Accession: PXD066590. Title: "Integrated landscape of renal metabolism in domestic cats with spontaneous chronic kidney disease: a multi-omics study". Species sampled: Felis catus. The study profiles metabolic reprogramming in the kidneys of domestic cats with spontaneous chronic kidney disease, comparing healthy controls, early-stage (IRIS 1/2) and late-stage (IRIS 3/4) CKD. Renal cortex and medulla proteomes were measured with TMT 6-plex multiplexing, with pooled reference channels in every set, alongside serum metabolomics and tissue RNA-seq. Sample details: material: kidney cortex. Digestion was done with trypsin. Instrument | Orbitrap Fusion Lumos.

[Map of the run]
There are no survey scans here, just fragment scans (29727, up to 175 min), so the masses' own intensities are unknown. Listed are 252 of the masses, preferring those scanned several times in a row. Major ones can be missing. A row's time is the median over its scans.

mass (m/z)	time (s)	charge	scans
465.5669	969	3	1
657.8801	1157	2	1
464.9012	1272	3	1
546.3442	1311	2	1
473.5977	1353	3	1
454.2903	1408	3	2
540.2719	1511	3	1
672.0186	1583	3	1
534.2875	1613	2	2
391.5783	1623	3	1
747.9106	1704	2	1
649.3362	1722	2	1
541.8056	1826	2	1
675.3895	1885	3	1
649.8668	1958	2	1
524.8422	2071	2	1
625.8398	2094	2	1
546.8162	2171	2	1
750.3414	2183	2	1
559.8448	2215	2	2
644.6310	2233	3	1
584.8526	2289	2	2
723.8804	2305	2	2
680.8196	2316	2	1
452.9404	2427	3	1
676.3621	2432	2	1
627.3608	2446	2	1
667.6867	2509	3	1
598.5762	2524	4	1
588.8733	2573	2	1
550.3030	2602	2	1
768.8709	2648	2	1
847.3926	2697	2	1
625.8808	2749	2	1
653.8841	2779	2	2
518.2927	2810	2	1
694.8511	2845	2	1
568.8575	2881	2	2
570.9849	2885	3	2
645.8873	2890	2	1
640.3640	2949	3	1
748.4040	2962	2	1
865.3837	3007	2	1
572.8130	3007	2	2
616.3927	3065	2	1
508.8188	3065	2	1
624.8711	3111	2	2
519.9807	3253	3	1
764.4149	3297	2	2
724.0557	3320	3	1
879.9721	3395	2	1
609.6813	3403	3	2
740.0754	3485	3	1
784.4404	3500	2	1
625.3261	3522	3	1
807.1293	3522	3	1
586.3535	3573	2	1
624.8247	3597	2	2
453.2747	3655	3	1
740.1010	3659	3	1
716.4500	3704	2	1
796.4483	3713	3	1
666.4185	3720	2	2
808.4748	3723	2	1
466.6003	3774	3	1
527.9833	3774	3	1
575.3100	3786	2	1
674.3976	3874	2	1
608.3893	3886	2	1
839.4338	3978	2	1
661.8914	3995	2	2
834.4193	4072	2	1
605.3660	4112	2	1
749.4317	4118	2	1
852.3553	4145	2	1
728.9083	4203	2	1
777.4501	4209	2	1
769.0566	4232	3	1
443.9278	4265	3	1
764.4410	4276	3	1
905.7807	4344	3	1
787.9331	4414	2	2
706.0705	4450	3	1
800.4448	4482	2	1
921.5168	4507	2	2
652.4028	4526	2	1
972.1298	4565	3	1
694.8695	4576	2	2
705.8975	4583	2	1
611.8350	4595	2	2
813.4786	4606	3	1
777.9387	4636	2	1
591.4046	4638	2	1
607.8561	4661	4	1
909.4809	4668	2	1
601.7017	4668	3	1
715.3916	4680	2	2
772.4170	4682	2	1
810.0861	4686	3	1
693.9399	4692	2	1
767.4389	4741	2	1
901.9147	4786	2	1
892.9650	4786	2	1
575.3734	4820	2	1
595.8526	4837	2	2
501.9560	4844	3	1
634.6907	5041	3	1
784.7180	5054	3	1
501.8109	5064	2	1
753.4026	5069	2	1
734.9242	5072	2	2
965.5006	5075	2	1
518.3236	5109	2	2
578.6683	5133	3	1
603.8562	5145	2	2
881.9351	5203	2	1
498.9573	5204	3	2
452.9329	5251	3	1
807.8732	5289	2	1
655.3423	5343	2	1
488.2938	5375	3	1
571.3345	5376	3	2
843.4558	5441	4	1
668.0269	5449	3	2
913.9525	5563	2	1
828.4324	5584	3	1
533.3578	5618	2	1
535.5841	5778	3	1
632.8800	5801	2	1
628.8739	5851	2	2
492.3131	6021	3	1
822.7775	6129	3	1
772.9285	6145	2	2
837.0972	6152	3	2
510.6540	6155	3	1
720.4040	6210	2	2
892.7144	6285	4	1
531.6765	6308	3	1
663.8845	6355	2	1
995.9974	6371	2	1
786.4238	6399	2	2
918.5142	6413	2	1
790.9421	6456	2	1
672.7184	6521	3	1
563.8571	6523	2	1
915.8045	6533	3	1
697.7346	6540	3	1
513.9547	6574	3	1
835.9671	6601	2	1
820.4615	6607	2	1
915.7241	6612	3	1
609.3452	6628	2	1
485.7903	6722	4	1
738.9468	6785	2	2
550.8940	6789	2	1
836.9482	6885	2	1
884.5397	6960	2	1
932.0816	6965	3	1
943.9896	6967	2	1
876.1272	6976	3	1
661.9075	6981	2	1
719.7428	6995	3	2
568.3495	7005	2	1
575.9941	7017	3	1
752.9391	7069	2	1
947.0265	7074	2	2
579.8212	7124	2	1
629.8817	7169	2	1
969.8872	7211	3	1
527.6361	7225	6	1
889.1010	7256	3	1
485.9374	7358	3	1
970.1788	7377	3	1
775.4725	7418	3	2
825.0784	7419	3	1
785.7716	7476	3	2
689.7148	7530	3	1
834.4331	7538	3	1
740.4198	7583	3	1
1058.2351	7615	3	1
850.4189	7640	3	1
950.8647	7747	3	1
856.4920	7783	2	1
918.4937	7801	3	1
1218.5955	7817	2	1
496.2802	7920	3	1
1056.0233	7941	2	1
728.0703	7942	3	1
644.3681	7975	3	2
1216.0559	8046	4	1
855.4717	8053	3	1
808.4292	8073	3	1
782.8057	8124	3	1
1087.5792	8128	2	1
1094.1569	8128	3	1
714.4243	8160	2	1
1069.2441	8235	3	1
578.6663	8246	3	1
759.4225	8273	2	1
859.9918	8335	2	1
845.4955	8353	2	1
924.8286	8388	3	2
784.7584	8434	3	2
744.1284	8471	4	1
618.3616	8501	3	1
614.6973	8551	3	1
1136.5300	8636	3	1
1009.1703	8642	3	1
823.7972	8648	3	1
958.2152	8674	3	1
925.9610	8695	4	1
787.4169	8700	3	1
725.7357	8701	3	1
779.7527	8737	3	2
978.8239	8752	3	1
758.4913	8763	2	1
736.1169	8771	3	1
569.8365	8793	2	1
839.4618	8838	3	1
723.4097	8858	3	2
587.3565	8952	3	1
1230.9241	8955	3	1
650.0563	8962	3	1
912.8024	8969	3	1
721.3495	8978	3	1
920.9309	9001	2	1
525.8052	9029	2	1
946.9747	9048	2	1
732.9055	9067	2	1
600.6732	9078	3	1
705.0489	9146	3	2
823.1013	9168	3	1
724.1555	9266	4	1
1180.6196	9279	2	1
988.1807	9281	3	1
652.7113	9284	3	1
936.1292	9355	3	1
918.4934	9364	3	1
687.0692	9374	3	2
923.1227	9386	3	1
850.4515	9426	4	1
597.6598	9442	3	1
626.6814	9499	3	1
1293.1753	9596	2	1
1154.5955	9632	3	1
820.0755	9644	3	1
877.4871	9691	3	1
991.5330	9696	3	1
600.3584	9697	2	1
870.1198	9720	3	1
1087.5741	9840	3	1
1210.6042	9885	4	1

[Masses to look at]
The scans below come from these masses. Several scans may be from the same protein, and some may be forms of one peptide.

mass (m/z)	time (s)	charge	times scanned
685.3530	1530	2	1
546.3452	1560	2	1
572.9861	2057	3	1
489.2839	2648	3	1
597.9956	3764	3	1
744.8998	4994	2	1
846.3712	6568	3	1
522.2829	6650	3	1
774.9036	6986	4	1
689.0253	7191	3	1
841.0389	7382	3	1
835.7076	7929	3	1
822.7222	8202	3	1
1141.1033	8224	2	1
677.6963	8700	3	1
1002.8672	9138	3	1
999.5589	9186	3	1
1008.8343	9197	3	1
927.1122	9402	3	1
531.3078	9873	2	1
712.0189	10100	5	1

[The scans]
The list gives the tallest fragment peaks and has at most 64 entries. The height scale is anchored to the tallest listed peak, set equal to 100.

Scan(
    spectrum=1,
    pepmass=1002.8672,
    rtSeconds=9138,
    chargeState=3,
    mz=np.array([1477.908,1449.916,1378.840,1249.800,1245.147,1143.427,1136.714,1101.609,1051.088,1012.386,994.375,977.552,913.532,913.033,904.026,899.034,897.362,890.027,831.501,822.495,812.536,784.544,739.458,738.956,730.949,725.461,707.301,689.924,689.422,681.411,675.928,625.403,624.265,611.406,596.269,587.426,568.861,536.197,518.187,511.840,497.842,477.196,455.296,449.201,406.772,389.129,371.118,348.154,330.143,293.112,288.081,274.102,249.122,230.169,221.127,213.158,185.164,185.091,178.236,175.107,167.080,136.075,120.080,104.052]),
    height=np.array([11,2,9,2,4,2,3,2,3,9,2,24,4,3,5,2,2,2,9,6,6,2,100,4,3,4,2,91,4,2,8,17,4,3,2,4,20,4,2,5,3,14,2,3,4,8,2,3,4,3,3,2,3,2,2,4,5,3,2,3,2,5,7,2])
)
Annotated peaks: y2 = 175.11 | b1 = 587.43 | b4 = 812.54 | b4^2+ = 406.77 | b5^2+ = 455.30 | b6^2+ = 511.84 | b7 = 1136.71 | b7^2+ = 568.86 | b8 = 1249.80 | b8^2+ = 625.40 | b9 = 1378.84 | b9^2+ = 689.92 | b10 = 1477.91 | b10^2+ = 739.46 | b12^2+ = 831.50 | b13^2+ = 913.03 | b14^2+ = 977.55 | b15^2+ = 1051.09 | b16^2+ = 1101.61 | b19^2+ = 1245.15 | b9-17^2+ = 681.41 | b10-17^2+ = 730.95 | b12-18^2+ = 822.50 | b13-18^2+ = 904.03 | a4 = 784.54 | a10 = 1449.92 | PS-18 internal = 167.08 | PS internal = 185.09 | VI-28 internal = 185.16 | VI internal = 213.16 | FT-28 internal = 221.13 | FT internal = 249.12 | TGD internal = 274.10 | GDD internal = 288.08 | YE internal = 293.11 | PSY-18 internal = 330.14 | PSY internal = 348.15 | TGDD internal = 389.13 | PSYE internal = 477.20 | PSYEF internal = 624.27 | M immonium = 104.05 | F immonium = 120.08 | Y immonium = 136.08 | intact tag = 230.17 | b13^2+ iso1 = 913.53
Best match: [TMT6plex]-K[TMT6plex]GPAPLNLEVPSYEFTGDDMVIVG
Probability: 99%
From: Cytochrome b-c1 complex subunit Rieske, mitochondrial (UQCRFS1, A0ABI7W692)

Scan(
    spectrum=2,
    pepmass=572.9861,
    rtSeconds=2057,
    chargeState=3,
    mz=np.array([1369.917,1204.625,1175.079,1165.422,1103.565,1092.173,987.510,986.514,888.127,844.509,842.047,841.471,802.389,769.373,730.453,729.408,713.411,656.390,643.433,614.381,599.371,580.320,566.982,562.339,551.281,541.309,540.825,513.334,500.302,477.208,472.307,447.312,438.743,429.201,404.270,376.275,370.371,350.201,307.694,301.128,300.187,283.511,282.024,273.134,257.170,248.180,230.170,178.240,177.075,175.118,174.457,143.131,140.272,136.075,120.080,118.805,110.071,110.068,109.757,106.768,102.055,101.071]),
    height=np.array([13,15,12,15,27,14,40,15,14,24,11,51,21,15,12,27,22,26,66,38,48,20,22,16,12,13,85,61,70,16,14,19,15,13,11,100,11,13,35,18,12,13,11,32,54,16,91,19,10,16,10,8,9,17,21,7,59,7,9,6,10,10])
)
Annotated peaks: y1 = 376.28 | y2 = 513.33 | y2^2+ = 257.17 | y3 = 614.38 | y3^2+ = 307.69 | y4 = 729.41 | y5^2+ = 438.74 | b3 = 500.30 | b4 = 599.37 | b5 = 656.39 | b6 = 713.41 | b7 = 841.47 | b9 = 1103.57 | y6-17 = 987.51 | y8-17^2+ = 551.28 | a3 = 472.31 | precursor-18^3+ = 566.98 | Q immonium = 101.07 | H immonium = 110.07 | F immonium = 120.08 | intact tag = 230.17
Best match: [TMT6plex]-GNVVGGQFDTHK[TMT6plex]
Probability: 99%
From: mannosyl-glycoprotein endo-beta-N-acetylglucosaminidase (ENGASE, A0ABI7YS09)

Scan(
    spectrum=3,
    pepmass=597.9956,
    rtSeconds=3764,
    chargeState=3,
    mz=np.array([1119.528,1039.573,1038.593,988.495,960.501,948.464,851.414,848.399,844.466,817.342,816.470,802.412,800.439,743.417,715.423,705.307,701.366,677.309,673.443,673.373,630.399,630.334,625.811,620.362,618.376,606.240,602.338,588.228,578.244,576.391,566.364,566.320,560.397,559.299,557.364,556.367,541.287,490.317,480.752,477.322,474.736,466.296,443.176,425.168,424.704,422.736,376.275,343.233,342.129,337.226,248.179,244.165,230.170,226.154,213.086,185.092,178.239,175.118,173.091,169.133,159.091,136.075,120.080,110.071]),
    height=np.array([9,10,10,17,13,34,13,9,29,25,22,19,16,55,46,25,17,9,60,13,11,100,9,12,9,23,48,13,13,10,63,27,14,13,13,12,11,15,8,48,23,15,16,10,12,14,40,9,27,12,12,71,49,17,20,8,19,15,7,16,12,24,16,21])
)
Annotated peaks: y1 = 376.28 | y2 = 477.32 | y3 = 576.39 | y4 = 673.44 | y4^2+ = 337.23 | b4 = 673.37 | b5 = 802.41 | b6 = 988.50 | b7 = 1119.53 | a2 = 173.09 | a6 = 960.50 | W immonium = 159.09 | intact tag = 230.17
Best match: AEDK[TMT6plex]EWMPVTK[TMT6plex]
Probability: 99%
From: Small ribosomal subunit protein uS5 (RPS2, A0ABI7WAC1)

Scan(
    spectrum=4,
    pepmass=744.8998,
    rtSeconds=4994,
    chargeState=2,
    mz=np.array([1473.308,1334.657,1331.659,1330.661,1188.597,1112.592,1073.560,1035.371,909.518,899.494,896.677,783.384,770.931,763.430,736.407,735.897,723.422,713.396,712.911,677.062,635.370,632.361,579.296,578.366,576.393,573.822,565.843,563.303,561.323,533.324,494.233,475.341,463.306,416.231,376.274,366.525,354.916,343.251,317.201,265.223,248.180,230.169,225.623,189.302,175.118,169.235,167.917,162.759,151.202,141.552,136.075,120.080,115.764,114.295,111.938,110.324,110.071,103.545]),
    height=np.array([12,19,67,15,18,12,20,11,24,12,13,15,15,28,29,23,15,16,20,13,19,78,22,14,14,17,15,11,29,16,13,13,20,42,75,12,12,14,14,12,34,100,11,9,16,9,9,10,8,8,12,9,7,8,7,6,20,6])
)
Annotated peaks: y1 = 376.27 | y2 = 475.34 | y3 = 635.37 | y5 = 763.43 | y7 = 1073.56 | y8 = 1188.60 | b2 = 416.23 | b3 = 579.30 | b5 = 783.38 | precursor-18^2+ = 735.90 | F immonium = 120.08 | Y immonium = 136.08 | intact tag = 230.17
Best match: [TMT6plex]-ADYFGAC[Carbamidomethyl]VK[TMT6plex]
Probability: 99%
From: LIM domain-containing protein 1 (LIMD1, A0ABI8ALB1)

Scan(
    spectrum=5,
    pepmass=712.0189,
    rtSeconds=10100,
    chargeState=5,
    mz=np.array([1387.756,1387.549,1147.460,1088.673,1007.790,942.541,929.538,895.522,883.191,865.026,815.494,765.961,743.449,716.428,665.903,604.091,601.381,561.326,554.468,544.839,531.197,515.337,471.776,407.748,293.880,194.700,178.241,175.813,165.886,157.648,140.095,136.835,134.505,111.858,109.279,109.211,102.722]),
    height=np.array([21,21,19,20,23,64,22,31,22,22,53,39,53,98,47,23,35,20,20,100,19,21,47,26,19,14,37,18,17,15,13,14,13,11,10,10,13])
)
Annotated peaks: y5 = 1088.67 | y5^2+ = 544.84 | y6^2+ = 601.38 | y7^2+ = 665.90 | y8^2+ = 716.43 | y9^2+ = 765.96 | y10^2+ = 815.49 | y11^2+ = 865.03 | y12^2+ = 929.54 | b3 = 515.34 | b5 = 743.45 | b8 = 942.54
Best match: [TMT6plex]-TALLDAAGVASLLTTAEVVVTEIPK[TMT6plex]EEK[TMT6plex]
Probability: 90%
From: 60 kDa heat shock protein, mitochondrial (A0ABI7YC12)

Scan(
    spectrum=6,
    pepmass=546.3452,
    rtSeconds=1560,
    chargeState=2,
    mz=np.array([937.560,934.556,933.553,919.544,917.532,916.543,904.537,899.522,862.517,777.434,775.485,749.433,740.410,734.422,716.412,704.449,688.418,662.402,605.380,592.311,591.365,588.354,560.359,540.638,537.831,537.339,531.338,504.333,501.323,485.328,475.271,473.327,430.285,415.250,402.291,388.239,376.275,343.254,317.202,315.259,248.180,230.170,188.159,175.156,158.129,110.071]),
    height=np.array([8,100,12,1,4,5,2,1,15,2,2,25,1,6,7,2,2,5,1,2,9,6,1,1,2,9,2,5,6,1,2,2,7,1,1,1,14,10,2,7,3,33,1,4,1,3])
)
Annotated peaks: y1 = 376.28 | y3 = 504.33 | y4 = 591.37 | y5 = 704.45 | y6 = 775.49 | b1 = 317.20 | b2 = 388.24 | b3 = 501.32 | b4 = 588.35 | b6 = 716.41 | y2-17 = 430.29 | a3 = 473.33 | a4 = 560.36 | a6 = 688.42 | precursor-18^2+ = 537.34 | precursor-17^2+ = 537.83 | intact tag = 230.17
Best match: [TMT6plex]-SALSGAK[TMT6plex]
Probability: 95%
From: Perilipin 4 (PLIN4, A0ABI8ARC9)

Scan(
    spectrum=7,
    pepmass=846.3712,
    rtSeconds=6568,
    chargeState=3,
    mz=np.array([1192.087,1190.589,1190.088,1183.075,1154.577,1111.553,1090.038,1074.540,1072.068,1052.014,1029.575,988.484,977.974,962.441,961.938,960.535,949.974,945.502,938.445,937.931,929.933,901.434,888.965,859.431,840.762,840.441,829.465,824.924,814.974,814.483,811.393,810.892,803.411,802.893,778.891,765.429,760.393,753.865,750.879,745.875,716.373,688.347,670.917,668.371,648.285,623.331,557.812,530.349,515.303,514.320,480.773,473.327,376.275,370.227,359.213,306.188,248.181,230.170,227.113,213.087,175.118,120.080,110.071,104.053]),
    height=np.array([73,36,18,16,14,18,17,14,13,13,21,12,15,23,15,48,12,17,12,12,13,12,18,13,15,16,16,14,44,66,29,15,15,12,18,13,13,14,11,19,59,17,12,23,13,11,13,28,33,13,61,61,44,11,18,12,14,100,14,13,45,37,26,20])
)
Annotated peaks: b1 = 359.21 | b4 = 960.54 | b4^2+ = 480.77 | b6^2+ = 557.81 | b9^2+ = 688.35 | b10^2+ = 753.87 | b12^2+ = 810.89 | b16^2+ = 961.94 | M immonium = 104.05 | F immonium = 120.08 | intact tag = 230.17 | b12^2+ iso1 = 811.39 | b16^2+ iso1 = 962.44
Best match: [TMT6plex]-EEK[TMT6plex]DPGM[Oxidation]GGMGGMGGGMGGGM[Oxidation]F
Probability: 20%
Could also be: [TMT6plex]-EEK[TMT6plex]DPGMGGM[Oxidation]GGMGGGMGGGM[Oxidation]F (20%); [TMT6plex]-EEK[TMT6plex]DPGM[Oxidation]GGMGGMGGGM[Oxidation]GGGMF (15%); [TMT6plex]-EEK[TMT6plex]DPGMGGM[Oxidation]GGMGGGM[Oxidation]GGGMF (10%)
Positional isomers that this scan does not fully resolve.
From: 60 kDa heat shock protein, mitochondrial (A0ABI7YC12), if the peptide is right

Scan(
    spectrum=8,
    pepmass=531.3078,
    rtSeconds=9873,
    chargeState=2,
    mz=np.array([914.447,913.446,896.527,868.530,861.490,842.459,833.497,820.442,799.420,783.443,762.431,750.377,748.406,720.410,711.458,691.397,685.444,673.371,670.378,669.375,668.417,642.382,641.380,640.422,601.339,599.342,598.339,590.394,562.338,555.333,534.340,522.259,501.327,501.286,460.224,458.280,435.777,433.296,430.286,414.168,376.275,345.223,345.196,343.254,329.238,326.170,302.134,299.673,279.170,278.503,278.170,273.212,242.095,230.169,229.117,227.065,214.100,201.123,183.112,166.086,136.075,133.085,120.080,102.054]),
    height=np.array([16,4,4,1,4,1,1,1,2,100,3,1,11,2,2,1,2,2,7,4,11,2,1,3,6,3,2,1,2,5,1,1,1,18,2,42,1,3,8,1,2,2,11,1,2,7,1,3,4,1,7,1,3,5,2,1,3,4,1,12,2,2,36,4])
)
Annotated peaks: y1 = 166.09 | y2 = 279.17 | b1 = 345.20 | b2 = 458.28 | b3 = 555.33 | b4 = 668.42 | b5 = 783.44 | b6 = 896.53 | a2 = 430.29 | a4 = 640.42 | a6 = 868.53 | LD-28 internal = 201.12 | LD internal = 229.12 | PLD internal = 326.17 | F immonium = 120.08 | intact tag = 230.17
Best match: [TMT6plex]-DLPLDLF
Probability: 95%
From: Ribokinase (RBKS, A0ABI7X180)

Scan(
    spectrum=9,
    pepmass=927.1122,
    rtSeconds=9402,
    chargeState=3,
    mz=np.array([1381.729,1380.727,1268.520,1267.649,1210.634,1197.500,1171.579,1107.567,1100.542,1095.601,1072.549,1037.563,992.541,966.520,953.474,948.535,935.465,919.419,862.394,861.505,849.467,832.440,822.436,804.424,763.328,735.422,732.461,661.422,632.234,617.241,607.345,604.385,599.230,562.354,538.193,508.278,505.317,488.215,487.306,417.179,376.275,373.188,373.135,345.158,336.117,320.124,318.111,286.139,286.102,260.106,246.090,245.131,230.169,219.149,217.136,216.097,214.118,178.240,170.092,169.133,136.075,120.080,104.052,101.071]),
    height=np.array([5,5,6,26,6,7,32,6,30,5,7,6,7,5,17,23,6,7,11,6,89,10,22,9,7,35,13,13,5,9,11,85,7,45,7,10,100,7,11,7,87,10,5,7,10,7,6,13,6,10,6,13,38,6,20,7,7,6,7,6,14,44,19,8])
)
Annotated peaks: y1 = 376.28 | y2 = 505.32 | y3 = 604.39 | y4 = 735.42 | y5 = 849.47 | y6 = 948.54 | y7 = 1095.60 | y8 = 1210.63 | y9 = 1267.65 | y10 = 1380.73 | b2 = 245.13 | b3 = 373.19 | b7 = 763.33 | b8 = 862.39 | b9 = 919.42 | b11 = 1197.50 | y2-18 = 487.31 | y5-17 = 832.44 | a2 = 217.14 | VN internal = 214.12 | QS internal = 216.10 | NM internal = 246.09 | MQ internal = 260.11 | EVG internal = 286.14 | DAM internal = 318.11 | GDF internal = 320.12 | GYD internal = 336.12 | VNM internal = 345.16 | MLGD internal = 417.18 | Q immonium = 101.07 | M immonium = 104.05 | F immonium = 120.08 | Y immonium = 136.08 | intact tag = 230.17 | y10 iso1 = 1381.73
Best match: IMQSSSEVGYDAMLGDFVNMVEK[TMT6plex]
Probability: 99%
From: 60 kDa heat shock protein, mitochondrial (A0ABI7YC12)

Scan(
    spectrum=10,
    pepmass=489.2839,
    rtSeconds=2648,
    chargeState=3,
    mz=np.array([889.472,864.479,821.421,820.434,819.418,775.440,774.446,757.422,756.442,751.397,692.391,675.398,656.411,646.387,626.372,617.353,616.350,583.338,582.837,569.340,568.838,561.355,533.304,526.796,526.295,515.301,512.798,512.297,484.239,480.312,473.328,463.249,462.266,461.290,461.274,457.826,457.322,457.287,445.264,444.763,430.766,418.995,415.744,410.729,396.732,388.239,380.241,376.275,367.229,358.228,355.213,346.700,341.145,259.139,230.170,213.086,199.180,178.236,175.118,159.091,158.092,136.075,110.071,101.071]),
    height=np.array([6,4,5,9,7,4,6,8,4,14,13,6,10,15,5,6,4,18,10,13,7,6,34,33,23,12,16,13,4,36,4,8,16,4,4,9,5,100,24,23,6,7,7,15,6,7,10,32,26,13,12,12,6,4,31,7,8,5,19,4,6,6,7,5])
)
Annotated peaks: y1 = 175.12 | y4 = 462.27 | y5 = 533.30 | y6 = 646.39 | y7 = 774.45 | y8 = 889.47 | b1 = 367.23 | b2 = 480.31 | b4 = 692.39 | b4^2+ = 346.70 | b5^2+ = 410.73 | y1-17 = 158.09 | y2-17 = 259.14 | y7-18 = 756.44 | y7-17 = 757.42 | PDQ internal = 341.15 | Q immonium = 101.07 | H immonium = 110.07 | intact tag = 230.17
Best match: [TMT6plex]-HLPDQLASVTR
Probability: 99%
From: Carbohydrate kinase FGGY N-terminal domain-containing protein (A0ABI7ZVS4)

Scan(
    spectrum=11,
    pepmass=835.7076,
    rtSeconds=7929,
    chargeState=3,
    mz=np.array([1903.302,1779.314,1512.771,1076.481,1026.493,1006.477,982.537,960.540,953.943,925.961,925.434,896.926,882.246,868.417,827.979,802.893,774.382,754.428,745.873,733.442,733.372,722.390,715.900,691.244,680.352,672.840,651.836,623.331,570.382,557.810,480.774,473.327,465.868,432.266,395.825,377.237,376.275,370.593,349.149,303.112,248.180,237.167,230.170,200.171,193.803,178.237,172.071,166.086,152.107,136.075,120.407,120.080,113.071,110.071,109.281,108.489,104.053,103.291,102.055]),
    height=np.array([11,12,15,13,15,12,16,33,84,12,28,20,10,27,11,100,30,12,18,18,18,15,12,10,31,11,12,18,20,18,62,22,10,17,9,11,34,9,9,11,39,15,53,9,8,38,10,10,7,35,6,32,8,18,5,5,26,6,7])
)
Annotated peaks: y1 = 166.09 | b4 = 960.54 | b4^2+ = 480.77 | b6^2+ = 557.81 | b7^2+ = 623.33 | b8^2+ = 651.84 | b9^2+ = 680.35 | b10^2+ = 745.87 | b11^2+ = 774.38 | b12^2+ = 802.89 | b13^2+ = 868.42 | b14^2+ = 896.93 | b15^2+ = 925.43 | b16^2+ = 953.94 | b19^2+ = 1076.48 | GGG internal = 172.07 | GMGG internal = 303.11 | E immonium = 102.06 | M immonium = 104.05 | F immonium = 120.08 | intact tag = 230.17
Best match: [TMT6plex]-EEK[TMT6plex]DPGMGGMGGMGGGMGGGMF
Probability: 99%
From: 60 kDa heat shock protein, mitochondrial (A0ABI7YC12)

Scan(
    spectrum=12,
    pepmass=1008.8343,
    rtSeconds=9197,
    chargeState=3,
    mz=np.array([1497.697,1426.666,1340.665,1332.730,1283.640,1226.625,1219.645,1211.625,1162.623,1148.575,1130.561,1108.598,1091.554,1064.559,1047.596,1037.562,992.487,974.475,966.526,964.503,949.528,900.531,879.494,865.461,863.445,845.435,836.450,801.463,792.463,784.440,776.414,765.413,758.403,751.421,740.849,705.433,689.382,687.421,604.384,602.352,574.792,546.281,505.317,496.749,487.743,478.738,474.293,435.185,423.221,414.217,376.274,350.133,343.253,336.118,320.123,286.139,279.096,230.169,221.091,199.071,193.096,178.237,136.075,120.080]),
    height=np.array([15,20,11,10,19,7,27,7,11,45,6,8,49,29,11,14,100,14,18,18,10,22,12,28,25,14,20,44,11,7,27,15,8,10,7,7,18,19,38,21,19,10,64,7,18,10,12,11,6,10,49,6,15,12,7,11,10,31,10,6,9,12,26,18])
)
Against scan 9, the neutral mass is about 245.17 Da heavier. Shared peaks include scan 9's y1, y2 and y3.
Annotated peaks: y1 = 376.27 | y2 = 505.32 | y3 = 604.38 | y4 = 751.42 | y5 = 865.46 | y8 = 1226.63 | y9 = 1283.64 | b1 = 343.25 | b2 = 474.29 | b3 = 602.35 | b4 = 689.38 | b5 = 776.41 | b6 = 863.45 | b7 = 992.49 | b8 = 1091.55 | b9 = 1148.58 | b11 = 1426.67 | b12 = 1497.70 | y4-64 = 687.42 | y5-64 = 801.46 | y6-64 = 900.53 | y7-64 = 1047.60 | y8-64 = 1162.62 | y9-64 = 1219.65 | y10-64 = 1332.73 | b5-18 = 758.40 | b6-18 = 845.44 | b7-18 = 974.48 | b9-18 = 1130.56 | GY-28 internal = 193.10 | GY internal = 221.09 | YD internal = 279.10 | EVG internal = 286.14 | GDF internal = 320.12 | GYD internal = 336.12 | YDA internal = 350.13 | VGYD internal = 435.19 | F immonium = 120.08 | Y immonium = 136.08 | intact tag = 230.17
Best match: [TMT6plex]-IMQSSSEVGYDAMLGDFVNM[Oxidation]VEK[TMT6plex]
Probability: 99%
From: 60 kDa heat shock protein, mitochondrial (A0ABI7YC12)

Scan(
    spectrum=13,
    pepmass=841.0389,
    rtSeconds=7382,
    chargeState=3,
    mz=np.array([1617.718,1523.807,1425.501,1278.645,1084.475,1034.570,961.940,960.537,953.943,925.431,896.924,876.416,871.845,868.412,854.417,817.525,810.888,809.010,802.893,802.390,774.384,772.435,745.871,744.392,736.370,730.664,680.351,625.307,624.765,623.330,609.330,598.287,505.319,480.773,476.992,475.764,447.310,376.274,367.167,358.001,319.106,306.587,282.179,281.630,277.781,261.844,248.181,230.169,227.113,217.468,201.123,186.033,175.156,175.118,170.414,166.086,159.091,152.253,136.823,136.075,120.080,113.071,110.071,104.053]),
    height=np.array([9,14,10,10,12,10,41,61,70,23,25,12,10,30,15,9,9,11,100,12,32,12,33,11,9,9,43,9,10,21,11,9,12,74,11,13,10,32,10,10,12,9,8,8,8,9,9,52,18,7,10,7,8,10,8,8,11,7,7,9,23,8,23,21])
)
Against scan 11, the neutral mass is about 15.99 Da heavier. The peaks in common include that scan's b10^2+, b11^2+, b12^2+, b13^2+, b14^2+, b15^2+, b16^2+ and y1. Moved by the same mass, divided by the ion's charge: that scan's b19^2+ to 1084.48.
Annotated peaks: y1 = 166.09 | b4 = 960.54 | b4^2+ = 480.77 | b7^2+ = 623.33 | b9^2+ = 680.35 | b10^2+ = 745.87 | b11^2+ = 774.38 | b12^2+ = 802.89 | b13^2+ = 868.41 | b14^2+ = 896.92 | b15^2+ = 925.43 | b16^2+ = 953.94 | b19^2+ = 1084.48 | GGGM[Oxidation] internal = 319.11 | M immonium = 104.05 | F immonium = 120.08 | intact tag = 230.17
Best match: [TMT6plex]-EEK[TMT6plex]DPGMGGMGGMGGGM[Oxidation]GGGMF
Probability: 80%
Could also be: [TMT6plex]-EEK[TMT6plex]DPGMGGMGGMGGGMGGGM[Oxidation]F (20%)
Positional isomers that this scan does not fully resolve.
From: 60 kDa heat shock protein, mitochondrial (A0ABI7YC12)

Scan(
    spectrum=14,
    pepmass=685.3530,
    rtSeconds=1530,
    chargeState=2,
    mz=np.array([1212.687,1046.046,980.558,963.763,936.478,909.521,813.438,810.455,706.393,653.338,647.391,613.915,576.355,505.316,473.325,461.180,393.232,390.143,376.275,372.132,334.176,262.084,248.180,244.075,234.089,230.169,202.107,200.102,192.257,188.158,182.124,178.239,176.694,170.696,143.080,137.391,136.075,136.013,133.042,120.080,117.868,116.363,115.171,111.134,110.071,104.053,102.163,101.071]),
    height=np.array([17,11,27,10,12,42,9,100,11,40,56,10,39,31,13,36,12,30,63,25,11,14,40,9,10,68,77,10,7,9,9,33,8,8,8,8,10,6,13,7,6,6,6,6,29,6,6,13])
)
Annotated peaks: y1 = 376.28 | y2 = 505.32 | y3 = 576.36 | y4 = 647.39 | y5 = 810.46 | y6 = 909.52 | y7 = 980.56 | b2 = 262.08 | b3 = 390.14 | b4 = 461.18 | b2-18 = 244.08 | b3-18 = 372.13 | a1 = 133.04 | a2 = 234.09 | AA internal = 143.08 | QA internal = 200.10 | AVY internal = 334.18 | Q immonium = 101.07 | Y immonium = 136.08 | intact tag = 230.17
Best match: C[Carbamidomethyl]TQAVYAAEK[TMT6plex]
Probability: 99%
From: Cysteine and glycine-rich protein 1 (CSRP1, A0ABI7W8H2)

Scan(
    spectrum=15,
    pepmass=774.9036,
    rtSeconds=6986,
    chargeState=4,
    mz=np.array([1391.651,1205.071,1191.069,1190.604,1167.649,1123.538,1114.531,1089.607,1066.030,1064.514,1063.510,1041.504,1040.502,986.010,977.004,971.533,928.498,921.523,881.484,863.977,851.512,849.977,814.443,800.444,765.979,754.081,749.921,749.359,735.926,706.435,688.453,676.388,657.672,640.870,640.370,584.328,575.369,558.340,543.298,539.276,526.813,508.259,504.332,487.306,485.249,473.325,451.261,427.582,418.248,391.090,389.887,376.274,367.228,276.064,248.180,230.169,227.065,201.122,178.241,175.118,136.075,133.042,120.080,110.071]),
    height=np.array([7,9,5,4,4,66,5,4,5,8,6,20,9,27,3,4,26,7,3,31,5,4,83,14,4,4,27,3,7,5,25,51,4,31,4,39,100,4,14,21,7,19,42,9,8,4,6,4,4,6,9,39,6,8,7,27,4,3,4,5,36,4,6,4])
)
Annotated peaks: y1 = 376.27 | y2 = 504.33 | y3 = 575.37 | y4 = 688.45 | y5 = 851.51 | b1 = 367.23 | b3 = 539.28 | b6^2+ = 526.81 | b7 = 1167.65 | b7^2+ = 584.33 | b7^3+ = 389.89 | b8^2+ = 640.87 | b8^3+ = 427.58 | b9^2+ = 676.39 | b9^3+ = 451.26 | b10^2+ = 749.92 | b11^2+ = 814.44 | b11^3+ = 543.30 | b12^2+ = 863.98 | b13^2+ = 928.50 | b14^2+ = 986.01 | b14^3+ = 657.67 | b15^2+ = 1066.03 | b16^2+ = 1123.54 | b16^3+ = 749.36 | b17^2+ = 1205.07 | y2-17 = 487.31 | y3-17 = 558.34 | b14-18^2+ = 977.00 | b16-18^2+ = 1114.53 | DC[Carbamidomethyl] internal = 276.06 | DC[Carbamidomethyl]D internal = 391.09 | H immonium = 110.07 | F immonium = 120.08 | C(cam) immonium = 133.04 | Y immonium = 136.08 | intact tag = 230.17
Best match: [TMT6plex]-HGDGVK[TMT6plex]DIAFEVEDC[Carbamidomethyl]DYIAQK[TMT6plex]
Probability: 75%

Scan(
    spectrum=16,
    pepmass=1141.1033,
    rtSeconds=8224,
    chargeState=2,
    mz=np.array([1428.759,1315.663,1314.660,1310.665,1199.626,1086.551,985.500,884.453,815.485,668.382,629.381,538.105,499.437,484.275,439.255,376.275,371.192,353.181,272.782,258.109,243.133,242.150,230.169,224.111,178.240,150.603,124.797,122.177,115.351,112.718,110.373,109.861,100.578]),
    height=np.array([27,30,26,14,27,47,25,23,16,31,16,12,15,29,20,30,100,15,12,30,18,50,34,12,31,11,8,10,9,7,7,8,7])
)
Annotated peaks: y1 = 376.28 | y3 = 668.38 | y5 = 884.45 | y6 = 985.50 | y7 = 1086.55 | y8 = 1199.63 | y9 = 1314.66 | b2 = 242.15 | b3 = 371.19 | b4 = 484.28 | b3-18 = 353.18 | EI internal = 243.13 | QE internal = 258.11 | intact tag = 230.17 | y9 iso1 = 1315.66
Best match: IQEIIEQLDITTSEYEK[TMT6plex]
Probability: 99%
From: 60 kDa heat shock protein, mitochondrial (A0ABI7YC12)

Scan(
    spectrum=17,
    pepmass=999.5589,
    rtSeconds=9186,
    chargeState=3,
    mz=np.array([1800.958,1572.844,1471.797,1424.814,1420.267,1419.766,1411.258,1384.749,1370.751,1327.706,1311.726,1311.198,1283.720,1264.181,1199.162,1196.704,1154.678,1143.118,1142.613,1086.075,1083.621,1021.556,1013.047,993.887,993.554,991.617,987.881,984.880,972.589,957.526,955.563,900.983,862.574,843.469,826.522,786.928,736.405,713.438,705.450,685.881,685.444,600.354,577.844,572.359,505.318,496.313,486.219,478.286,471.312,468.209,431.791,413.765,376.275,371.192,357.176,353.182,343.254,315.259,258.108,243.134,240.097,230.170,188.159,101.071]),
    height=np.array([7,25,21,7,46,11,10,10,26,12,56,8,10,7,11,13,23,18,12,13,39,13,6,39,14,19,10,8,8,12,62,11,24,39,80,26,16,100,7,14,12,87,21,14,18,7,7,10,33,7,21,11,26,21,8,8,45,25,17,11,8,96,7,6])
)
Annotated peaks: y1 = 376.28 | y2 = 505.32 | y3 = 862.57 | y3^2+ = 431.79 | y4 = 991.62 | y4^2+ = 496.31 | y5 = 1154.68 | y5^2+ = 577.84 | y6 = 1283.72 | y7 = 1370.75 | y7^2+ = 685.88 | y8 = 1471.80 | y8^2+ = 736.41 | y9 = 1572.84 | y9^2+ = 786.93 | y10^2+ = 843.47 | y11 = 1800.96 | y11^2+ = 900.98 | y12^2+ = 957.53 | y13^2+ = 1021.56 | y14^2+ = 1086.08 | y15^2+ = 1142.61 | y16^2+ = 1199.16 | y18^2+ = 1327.71 | b1 = 343.25 | b2 = 471.31 | b3 = 600.35 | b4 = 713.44 | b5 = 826.52 | b6 = 955.56 | b7 = 1083.62 | b8 = 1196.70 | b9 = 1311.73 | b10 = 1424.81 | b18^2+ = 1311.20 | y13-17^2+ = 1013.05 | a1 = 315.26 | a3 = 572.36 | a4 = 685.44 | precursor-18^3+ = 993.55 | precursor-17^3+ = 993.89 | QE-18 internal = 240.10 | EI internal = 243.13 | QE internal = 258.11 | QEI-18 internal = 353.18 | QLD internal = 357.18 | QEI internal = 371.19 | EQLD internal = 486.22 | Q immonium = 101.07 | intact tag = 230.17 | y15^2+ iso1 = 1143.12
Best match: [TMT6plex]-IQEIIEQLDITTSEYEK[TMT6plex]EK[TMT6plex]
Probability: 99%
From: 60 kDa heat shock protein, mitochondrial (A0ABI7YC12)

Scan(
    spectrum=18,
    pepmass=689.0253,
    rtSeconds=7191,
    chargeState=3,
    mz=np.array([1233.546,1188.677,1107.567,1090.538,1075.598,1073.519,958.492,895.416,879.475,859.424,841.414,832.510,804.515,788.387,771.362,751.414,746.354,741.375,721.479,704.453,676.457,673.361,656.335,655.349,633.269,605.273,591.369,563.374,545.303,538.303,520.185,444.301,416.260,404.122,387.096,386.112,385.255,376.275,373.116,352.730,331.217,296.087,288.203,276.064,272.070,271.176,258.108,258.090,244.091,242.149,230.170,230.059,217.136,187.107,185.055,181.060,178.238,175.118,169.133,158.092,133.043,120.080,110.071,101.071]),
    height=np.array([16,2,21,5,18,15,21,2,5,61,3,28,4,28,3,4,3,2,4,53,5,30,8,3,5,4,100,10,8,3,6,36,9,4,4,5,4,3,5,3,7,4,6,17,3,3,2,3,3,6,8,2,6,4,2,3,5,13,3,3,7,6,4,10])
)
Annotated peaks: y1 = 175.12 | y2 = 288.20 | y3 = 416.26 | y4 = 545.30 | y5 = 673.36 | y6 = 788.39 | y7 = 859.42 | y8 = 958.49 | y9 = 1073.52 | y10 = 1233.55 | b1 = 331.22 | b2 = 444.30 | b3 = 591.37 | b4 = 704.45 | b5 = 832.51 | b7 = 1107.57 | y1-17 = 158.09 | y2-17 = 271.18 | y5-18 = 655.35 | y5-17 = 656.34 | y6-17 = 771.36 | y7-18 = 841.41 | b7-17 = 1090.54 | a3 = 563.37 | a4 = 676.46 | a5 = 804.52 | IQ internal = 242.15 | DQ internal = 244.09 | QE internal = 258.11 | C[Carbamidomethyl]D internal = 276.06 | QC[Carbamidomethyl]D internal = 404.12 | Q immonium = 101.07 | F immonium = 120.08 | C(cam) immonium = 133.04 | intact tag = 230.17
Best match: [TMT6plex]-TLFIQC[Carbamidomethyl]DVADQEQLR
Probability: 99%
From: 15-hydroxyprostaglandin dehydrogenase [NAD(+)] (HIBADH, A0ABI7WT88)

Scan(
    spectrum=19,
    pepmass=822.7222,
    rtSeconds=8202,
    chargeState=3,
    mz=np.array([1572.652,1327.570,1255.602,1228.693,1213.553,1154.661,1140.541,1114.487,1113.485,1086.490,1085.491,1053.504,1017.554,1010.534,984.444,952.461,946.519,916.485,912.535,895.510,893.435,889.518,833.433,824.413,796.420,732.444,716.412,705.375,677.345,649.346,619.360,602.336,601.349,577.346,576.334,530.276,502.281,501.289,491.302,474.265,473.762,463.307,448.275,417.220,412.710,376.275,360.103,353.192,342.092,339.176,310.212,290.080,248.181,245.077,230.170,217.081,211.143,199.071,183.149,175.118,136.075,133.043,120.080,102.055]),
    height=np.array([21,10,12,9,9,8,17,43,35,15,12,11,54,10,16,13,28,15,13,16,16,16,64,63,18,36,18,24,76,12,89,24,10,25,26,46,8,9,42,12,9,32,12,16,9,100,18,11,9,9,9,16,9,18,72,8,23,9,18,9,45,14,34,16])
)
Annotated peaks: y1 = 376.28 | y2 = 491.30 | y3 = 619.36 | y4 = 732.44 | y5 = 895.51 | y6 = 1010.53 | b3 = 530.28 | b4 = 677.35 | b5 = 824.41 | b6 = 984.44 | b7 = 1113.49 | b9 = 1327.57 | y3-18 = 601.35 | y3-17 = 602.34 | a3 = 502.28 | a4 = 649.35 | a5 = 796.42 | a7 = 1085.49 | DE-28 internal = 217.08 | DE internal = 245.08 | C[Carbamidomethyl]E internal = 290.08 | DED-18 internal = 342.09 | DED internal = 360.10 | E immonium = 102.06 | F immonium = 120.08 | C(cam) immonium = 133.04 | Y immonium = 136.08 | intact tag = 230.17 | a7 iso1 = 1086.49 | b7 iso1 = 1114.49
Best match: [TMT6plex]-GNEFFC[Carbamidomethyl]EVDEDYIQDK[TMT6plex]
Probability: 99%
From: Casein kinase II subunit beta (A0ABI7ZHL7)
Another precursor seems to contribute: [TMT6plex]-FAQEQIAPLVSTMDENSK[TMT6plex] [z=3] - b2 = 448.28 | y2 = 463.31 | b3 = 576.33 | y3 = 577.35 | b4 = 705.38 | b5 = 833.43 | b6 = 946.52 | y6 = 952.46 | b7 = 1017.55 | y7 = 1053.50 | y8 = 1140.54

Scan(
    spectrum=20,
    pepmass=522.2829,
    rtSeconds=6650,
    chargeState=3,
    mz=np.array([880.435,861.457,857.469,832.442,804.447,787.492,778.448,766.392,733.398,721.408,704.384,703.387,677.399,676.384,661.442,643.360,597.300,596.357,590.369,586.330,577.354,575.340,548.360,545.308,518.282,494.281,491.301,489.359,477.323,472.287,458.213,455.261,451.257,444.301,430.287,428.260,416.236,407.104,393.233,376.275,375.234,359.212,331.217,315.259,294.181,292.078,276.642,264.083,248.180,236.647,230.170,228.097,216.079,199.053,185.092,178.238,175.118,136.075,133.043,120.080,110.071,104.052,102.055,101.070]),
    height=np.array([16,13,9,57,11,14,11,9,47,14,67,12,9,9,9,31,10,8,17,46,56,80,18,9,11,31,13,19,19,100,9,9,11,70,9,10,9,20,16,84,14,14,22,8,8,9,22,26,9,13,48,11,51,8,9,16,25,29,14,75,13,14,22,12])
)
Annotated peaks: y1 = 175.12 | y3 = 375.23 | y4 = 472.29 | y4^2+ = 236.65 | y5 = 586.33 | y6 = 733.40 | y7 = 861.46 | b1 = 331.22 | b2 = 444.30 | b3 = 575.34 | b4 = 704.38 | b5 = 832.44 | y4-17 = 455.26 | a4 = 676.38 | a5 = 804.45 | PS internal = 185.09 | Q immonium = 101.07 | E immonium = 102.06 | M immonium = 104.05 | F immonium = 120.08 | intact tag = 230.17
Best match: [TMT6plex]-TIMEQFNPSLR
Probability: 99%
From: BAR/IMD domain-containing adapter protein 2 (BAIAP2, A0ABI7ZSN9)

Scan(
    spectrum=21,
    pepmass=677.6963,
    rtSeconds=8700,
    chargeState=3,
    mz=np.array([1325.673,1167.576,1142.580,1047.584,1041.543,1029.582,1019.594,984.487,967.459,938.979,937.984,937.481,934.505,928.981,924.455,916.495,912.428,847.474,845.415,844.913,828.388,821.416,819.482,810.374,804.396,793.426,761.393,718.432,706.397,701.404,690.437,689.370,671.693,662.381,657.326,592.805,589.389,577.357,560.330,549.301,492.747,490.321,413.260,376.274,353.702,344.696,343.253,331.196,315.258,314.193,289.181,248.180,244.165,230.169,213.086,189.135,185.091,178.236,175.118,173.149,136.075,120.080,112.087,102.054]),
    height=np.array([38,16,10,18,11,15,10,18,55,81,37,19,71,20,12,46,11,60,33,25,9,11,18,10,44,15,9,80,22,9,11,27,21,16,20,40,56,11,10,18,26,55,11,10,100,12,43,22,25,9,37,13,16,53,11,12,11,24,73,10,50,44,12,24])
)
Annotated peaks: y1 = 175.12 | y4 = 577.36 | y4^2+ = 289.18 | y5 = 706.40 | y5^2+ = 353.70 | y6 = 821.42 | y7 = 984.49 | y7^2+ = 492.75 | y9^2+ = 592.81 | y10^2+ = 657.33 | y13^2+ = 844.91 | b1 = 343.25 | b2 = 490.32 | b3 = 589.39 | b4 = 718.43 | b5 = 847.47 | b6 = 934.51 | b7 = 1047.58 | b9 = 1325.67 | b13^2+ = 928.98 | y2-17 = 314.19 | y3-17 = 413.26 | y4-17 = 560.33 | y5-17 = 689.37 | y5-18^2+ = 344.70 | y6-17 = 804.40 | y7-17 = 967.46 | y9-17 = 1167.58 | b6-18 = 916.50 | b7-18 = 1029.58 | a1 = 315.26 | a4 = 690.44 | a5 = 819.48 | a7 = 1019.59 | precursor-18^3+ = 671.69 | E immonium = 102.05 | R-17 immonium = 112.09 | F immonium = 120.08 | Y immonium = 136.08 | intact tag = 230.17 | y13^2+ iso1 = 845.42
Best match: [TMT6plex]-LFVEESIYDEFVRR
Probability: 99%
From: Aldehyde dehydrogenase domain-containing protein (ALDH1A1, A0ABI7Y9T4)

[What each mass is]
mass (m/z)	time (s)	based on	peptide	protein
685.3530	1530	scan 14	C[Carbamidomethyl]TQAVYAAEK[TMT6plex]	CSRP1
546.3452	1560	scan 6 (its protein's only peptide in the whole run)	[TMT6plex]-SALSGAK[TMT6plex]	PLIN4 (rests on one peptide)
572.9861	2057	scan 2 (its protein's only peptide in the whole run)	[TMT6plex]-GNVVGGQFDTHK[TMT6plex]	ENGASE (rests on one peptide)
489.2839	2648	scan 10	[TMT6plex]-HLPDQLASVTR	Carbohydrate kinase FGGY N-terminal domain-containing protein (A0ABI7ZVS4)
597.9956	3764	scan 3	AEDK[TMT6plex]EWMPVTK[TMT6plex]	RPS2
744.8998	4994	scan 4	[TMT6plex]-ADYFGAC[Carbamidomethyl]VK[TMT6plex]	LIMD1
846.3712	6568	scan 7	[TMT6plex]-EEK[TMT6plex]DPGM[Oxidation]GGMGGMGGGMGGGM[Oxidation]F (only a guess)	60 kDa heat shock protein, mitochondrial (A0ABI7YC12), if the peptide is right
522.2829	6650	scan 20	[TMT6plex]-TIMEQFNPSLR	BAIAP2
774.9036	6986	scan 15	[TMT6plex]-HGDGVK[TMT6plex]DIAFEVEDC[Carbamidomethyl]DYIAQK[TMT6plex] (uncertain)	-
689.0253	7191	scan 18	[TMT6plex]-TLFIQC[Carbamidomethyl]DVADQEQLR	HIBADH
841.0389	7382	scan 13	[TMT6plex]-EEK[TMT6plex]DPGMGGMGGMGGGM[Oxidation]GGGMF (site uncertain)	60 kDa heat shock protein, mitochondrial (A0ABI7YC12)
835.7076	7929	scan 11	[TMT6plex]-EEK[TMT6plex]DPGMGGMGGMGGGMGGGMF	60 kDa heat shock protein, mitochondrial (A0ABI7YC12)
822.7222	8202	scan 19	[TMT6plex]-GNEFFC[Carbamidomethyl]EVDEDYIQDK[TMT6plex]	Casein kinase II subunit beta (A0ABI7ZHL7)
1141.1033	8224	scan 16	IQEIIEQLDITTSEYEK[TMT6plex]	60 kDa heat shock protein, mitochondrial (A0ABI7YC12)
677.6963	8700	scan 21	[TMT6plex]-LFVEESIYDEFVRR	ALDH1A1
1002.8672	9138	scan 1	[TMT6plex]-K[TMT6plex]GPAPLNLEVPSYEFTGDDMVIVG	UQCRFS1
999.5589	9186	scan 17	[TMT6plex]-IQEIIEQLDITTSEYEK[TMT6plex]EK[TMT6plex]	60 kDa heat shock protein, mitochondrial (A0ABI7YC12)
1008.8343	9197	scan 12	[TMT6plex]-IMQSSSEVGYDAMLGDFVNM[Oxidation]VEK[TMT6plex]	60 kDa heat shock protein, mitochondrial (A0ABI7YC12)
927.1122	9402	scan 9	IMQSSSEVGYDAMLGDFVNMVEK[TMT6plex]	60 kDa heat shock protein, mitochondrial (A0ABI7YC12)
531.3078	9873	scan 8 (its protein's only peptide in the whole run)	[TMT6plex]-DLPLDLF	RBKS (rests on one peptide)
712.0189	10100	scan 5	[TMT6plex]-TALLDAAGVASLLTTAEVVVTEIPK[TMT6plex]EEK[TMT6plex]	60 kDa heat shock protein, mitochondrial (A0ABI7YC12)

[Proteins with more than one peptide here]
- Scans 5, 9, 11, 12, 13, 16 and 17: 5 peptides of 60 kDa heat shock protein, mitochondrial (A0ABI7YC12). These scans cover residues 361-379, 484-506 and 517-563 of its 563 residues. Scan 7 may belong here too.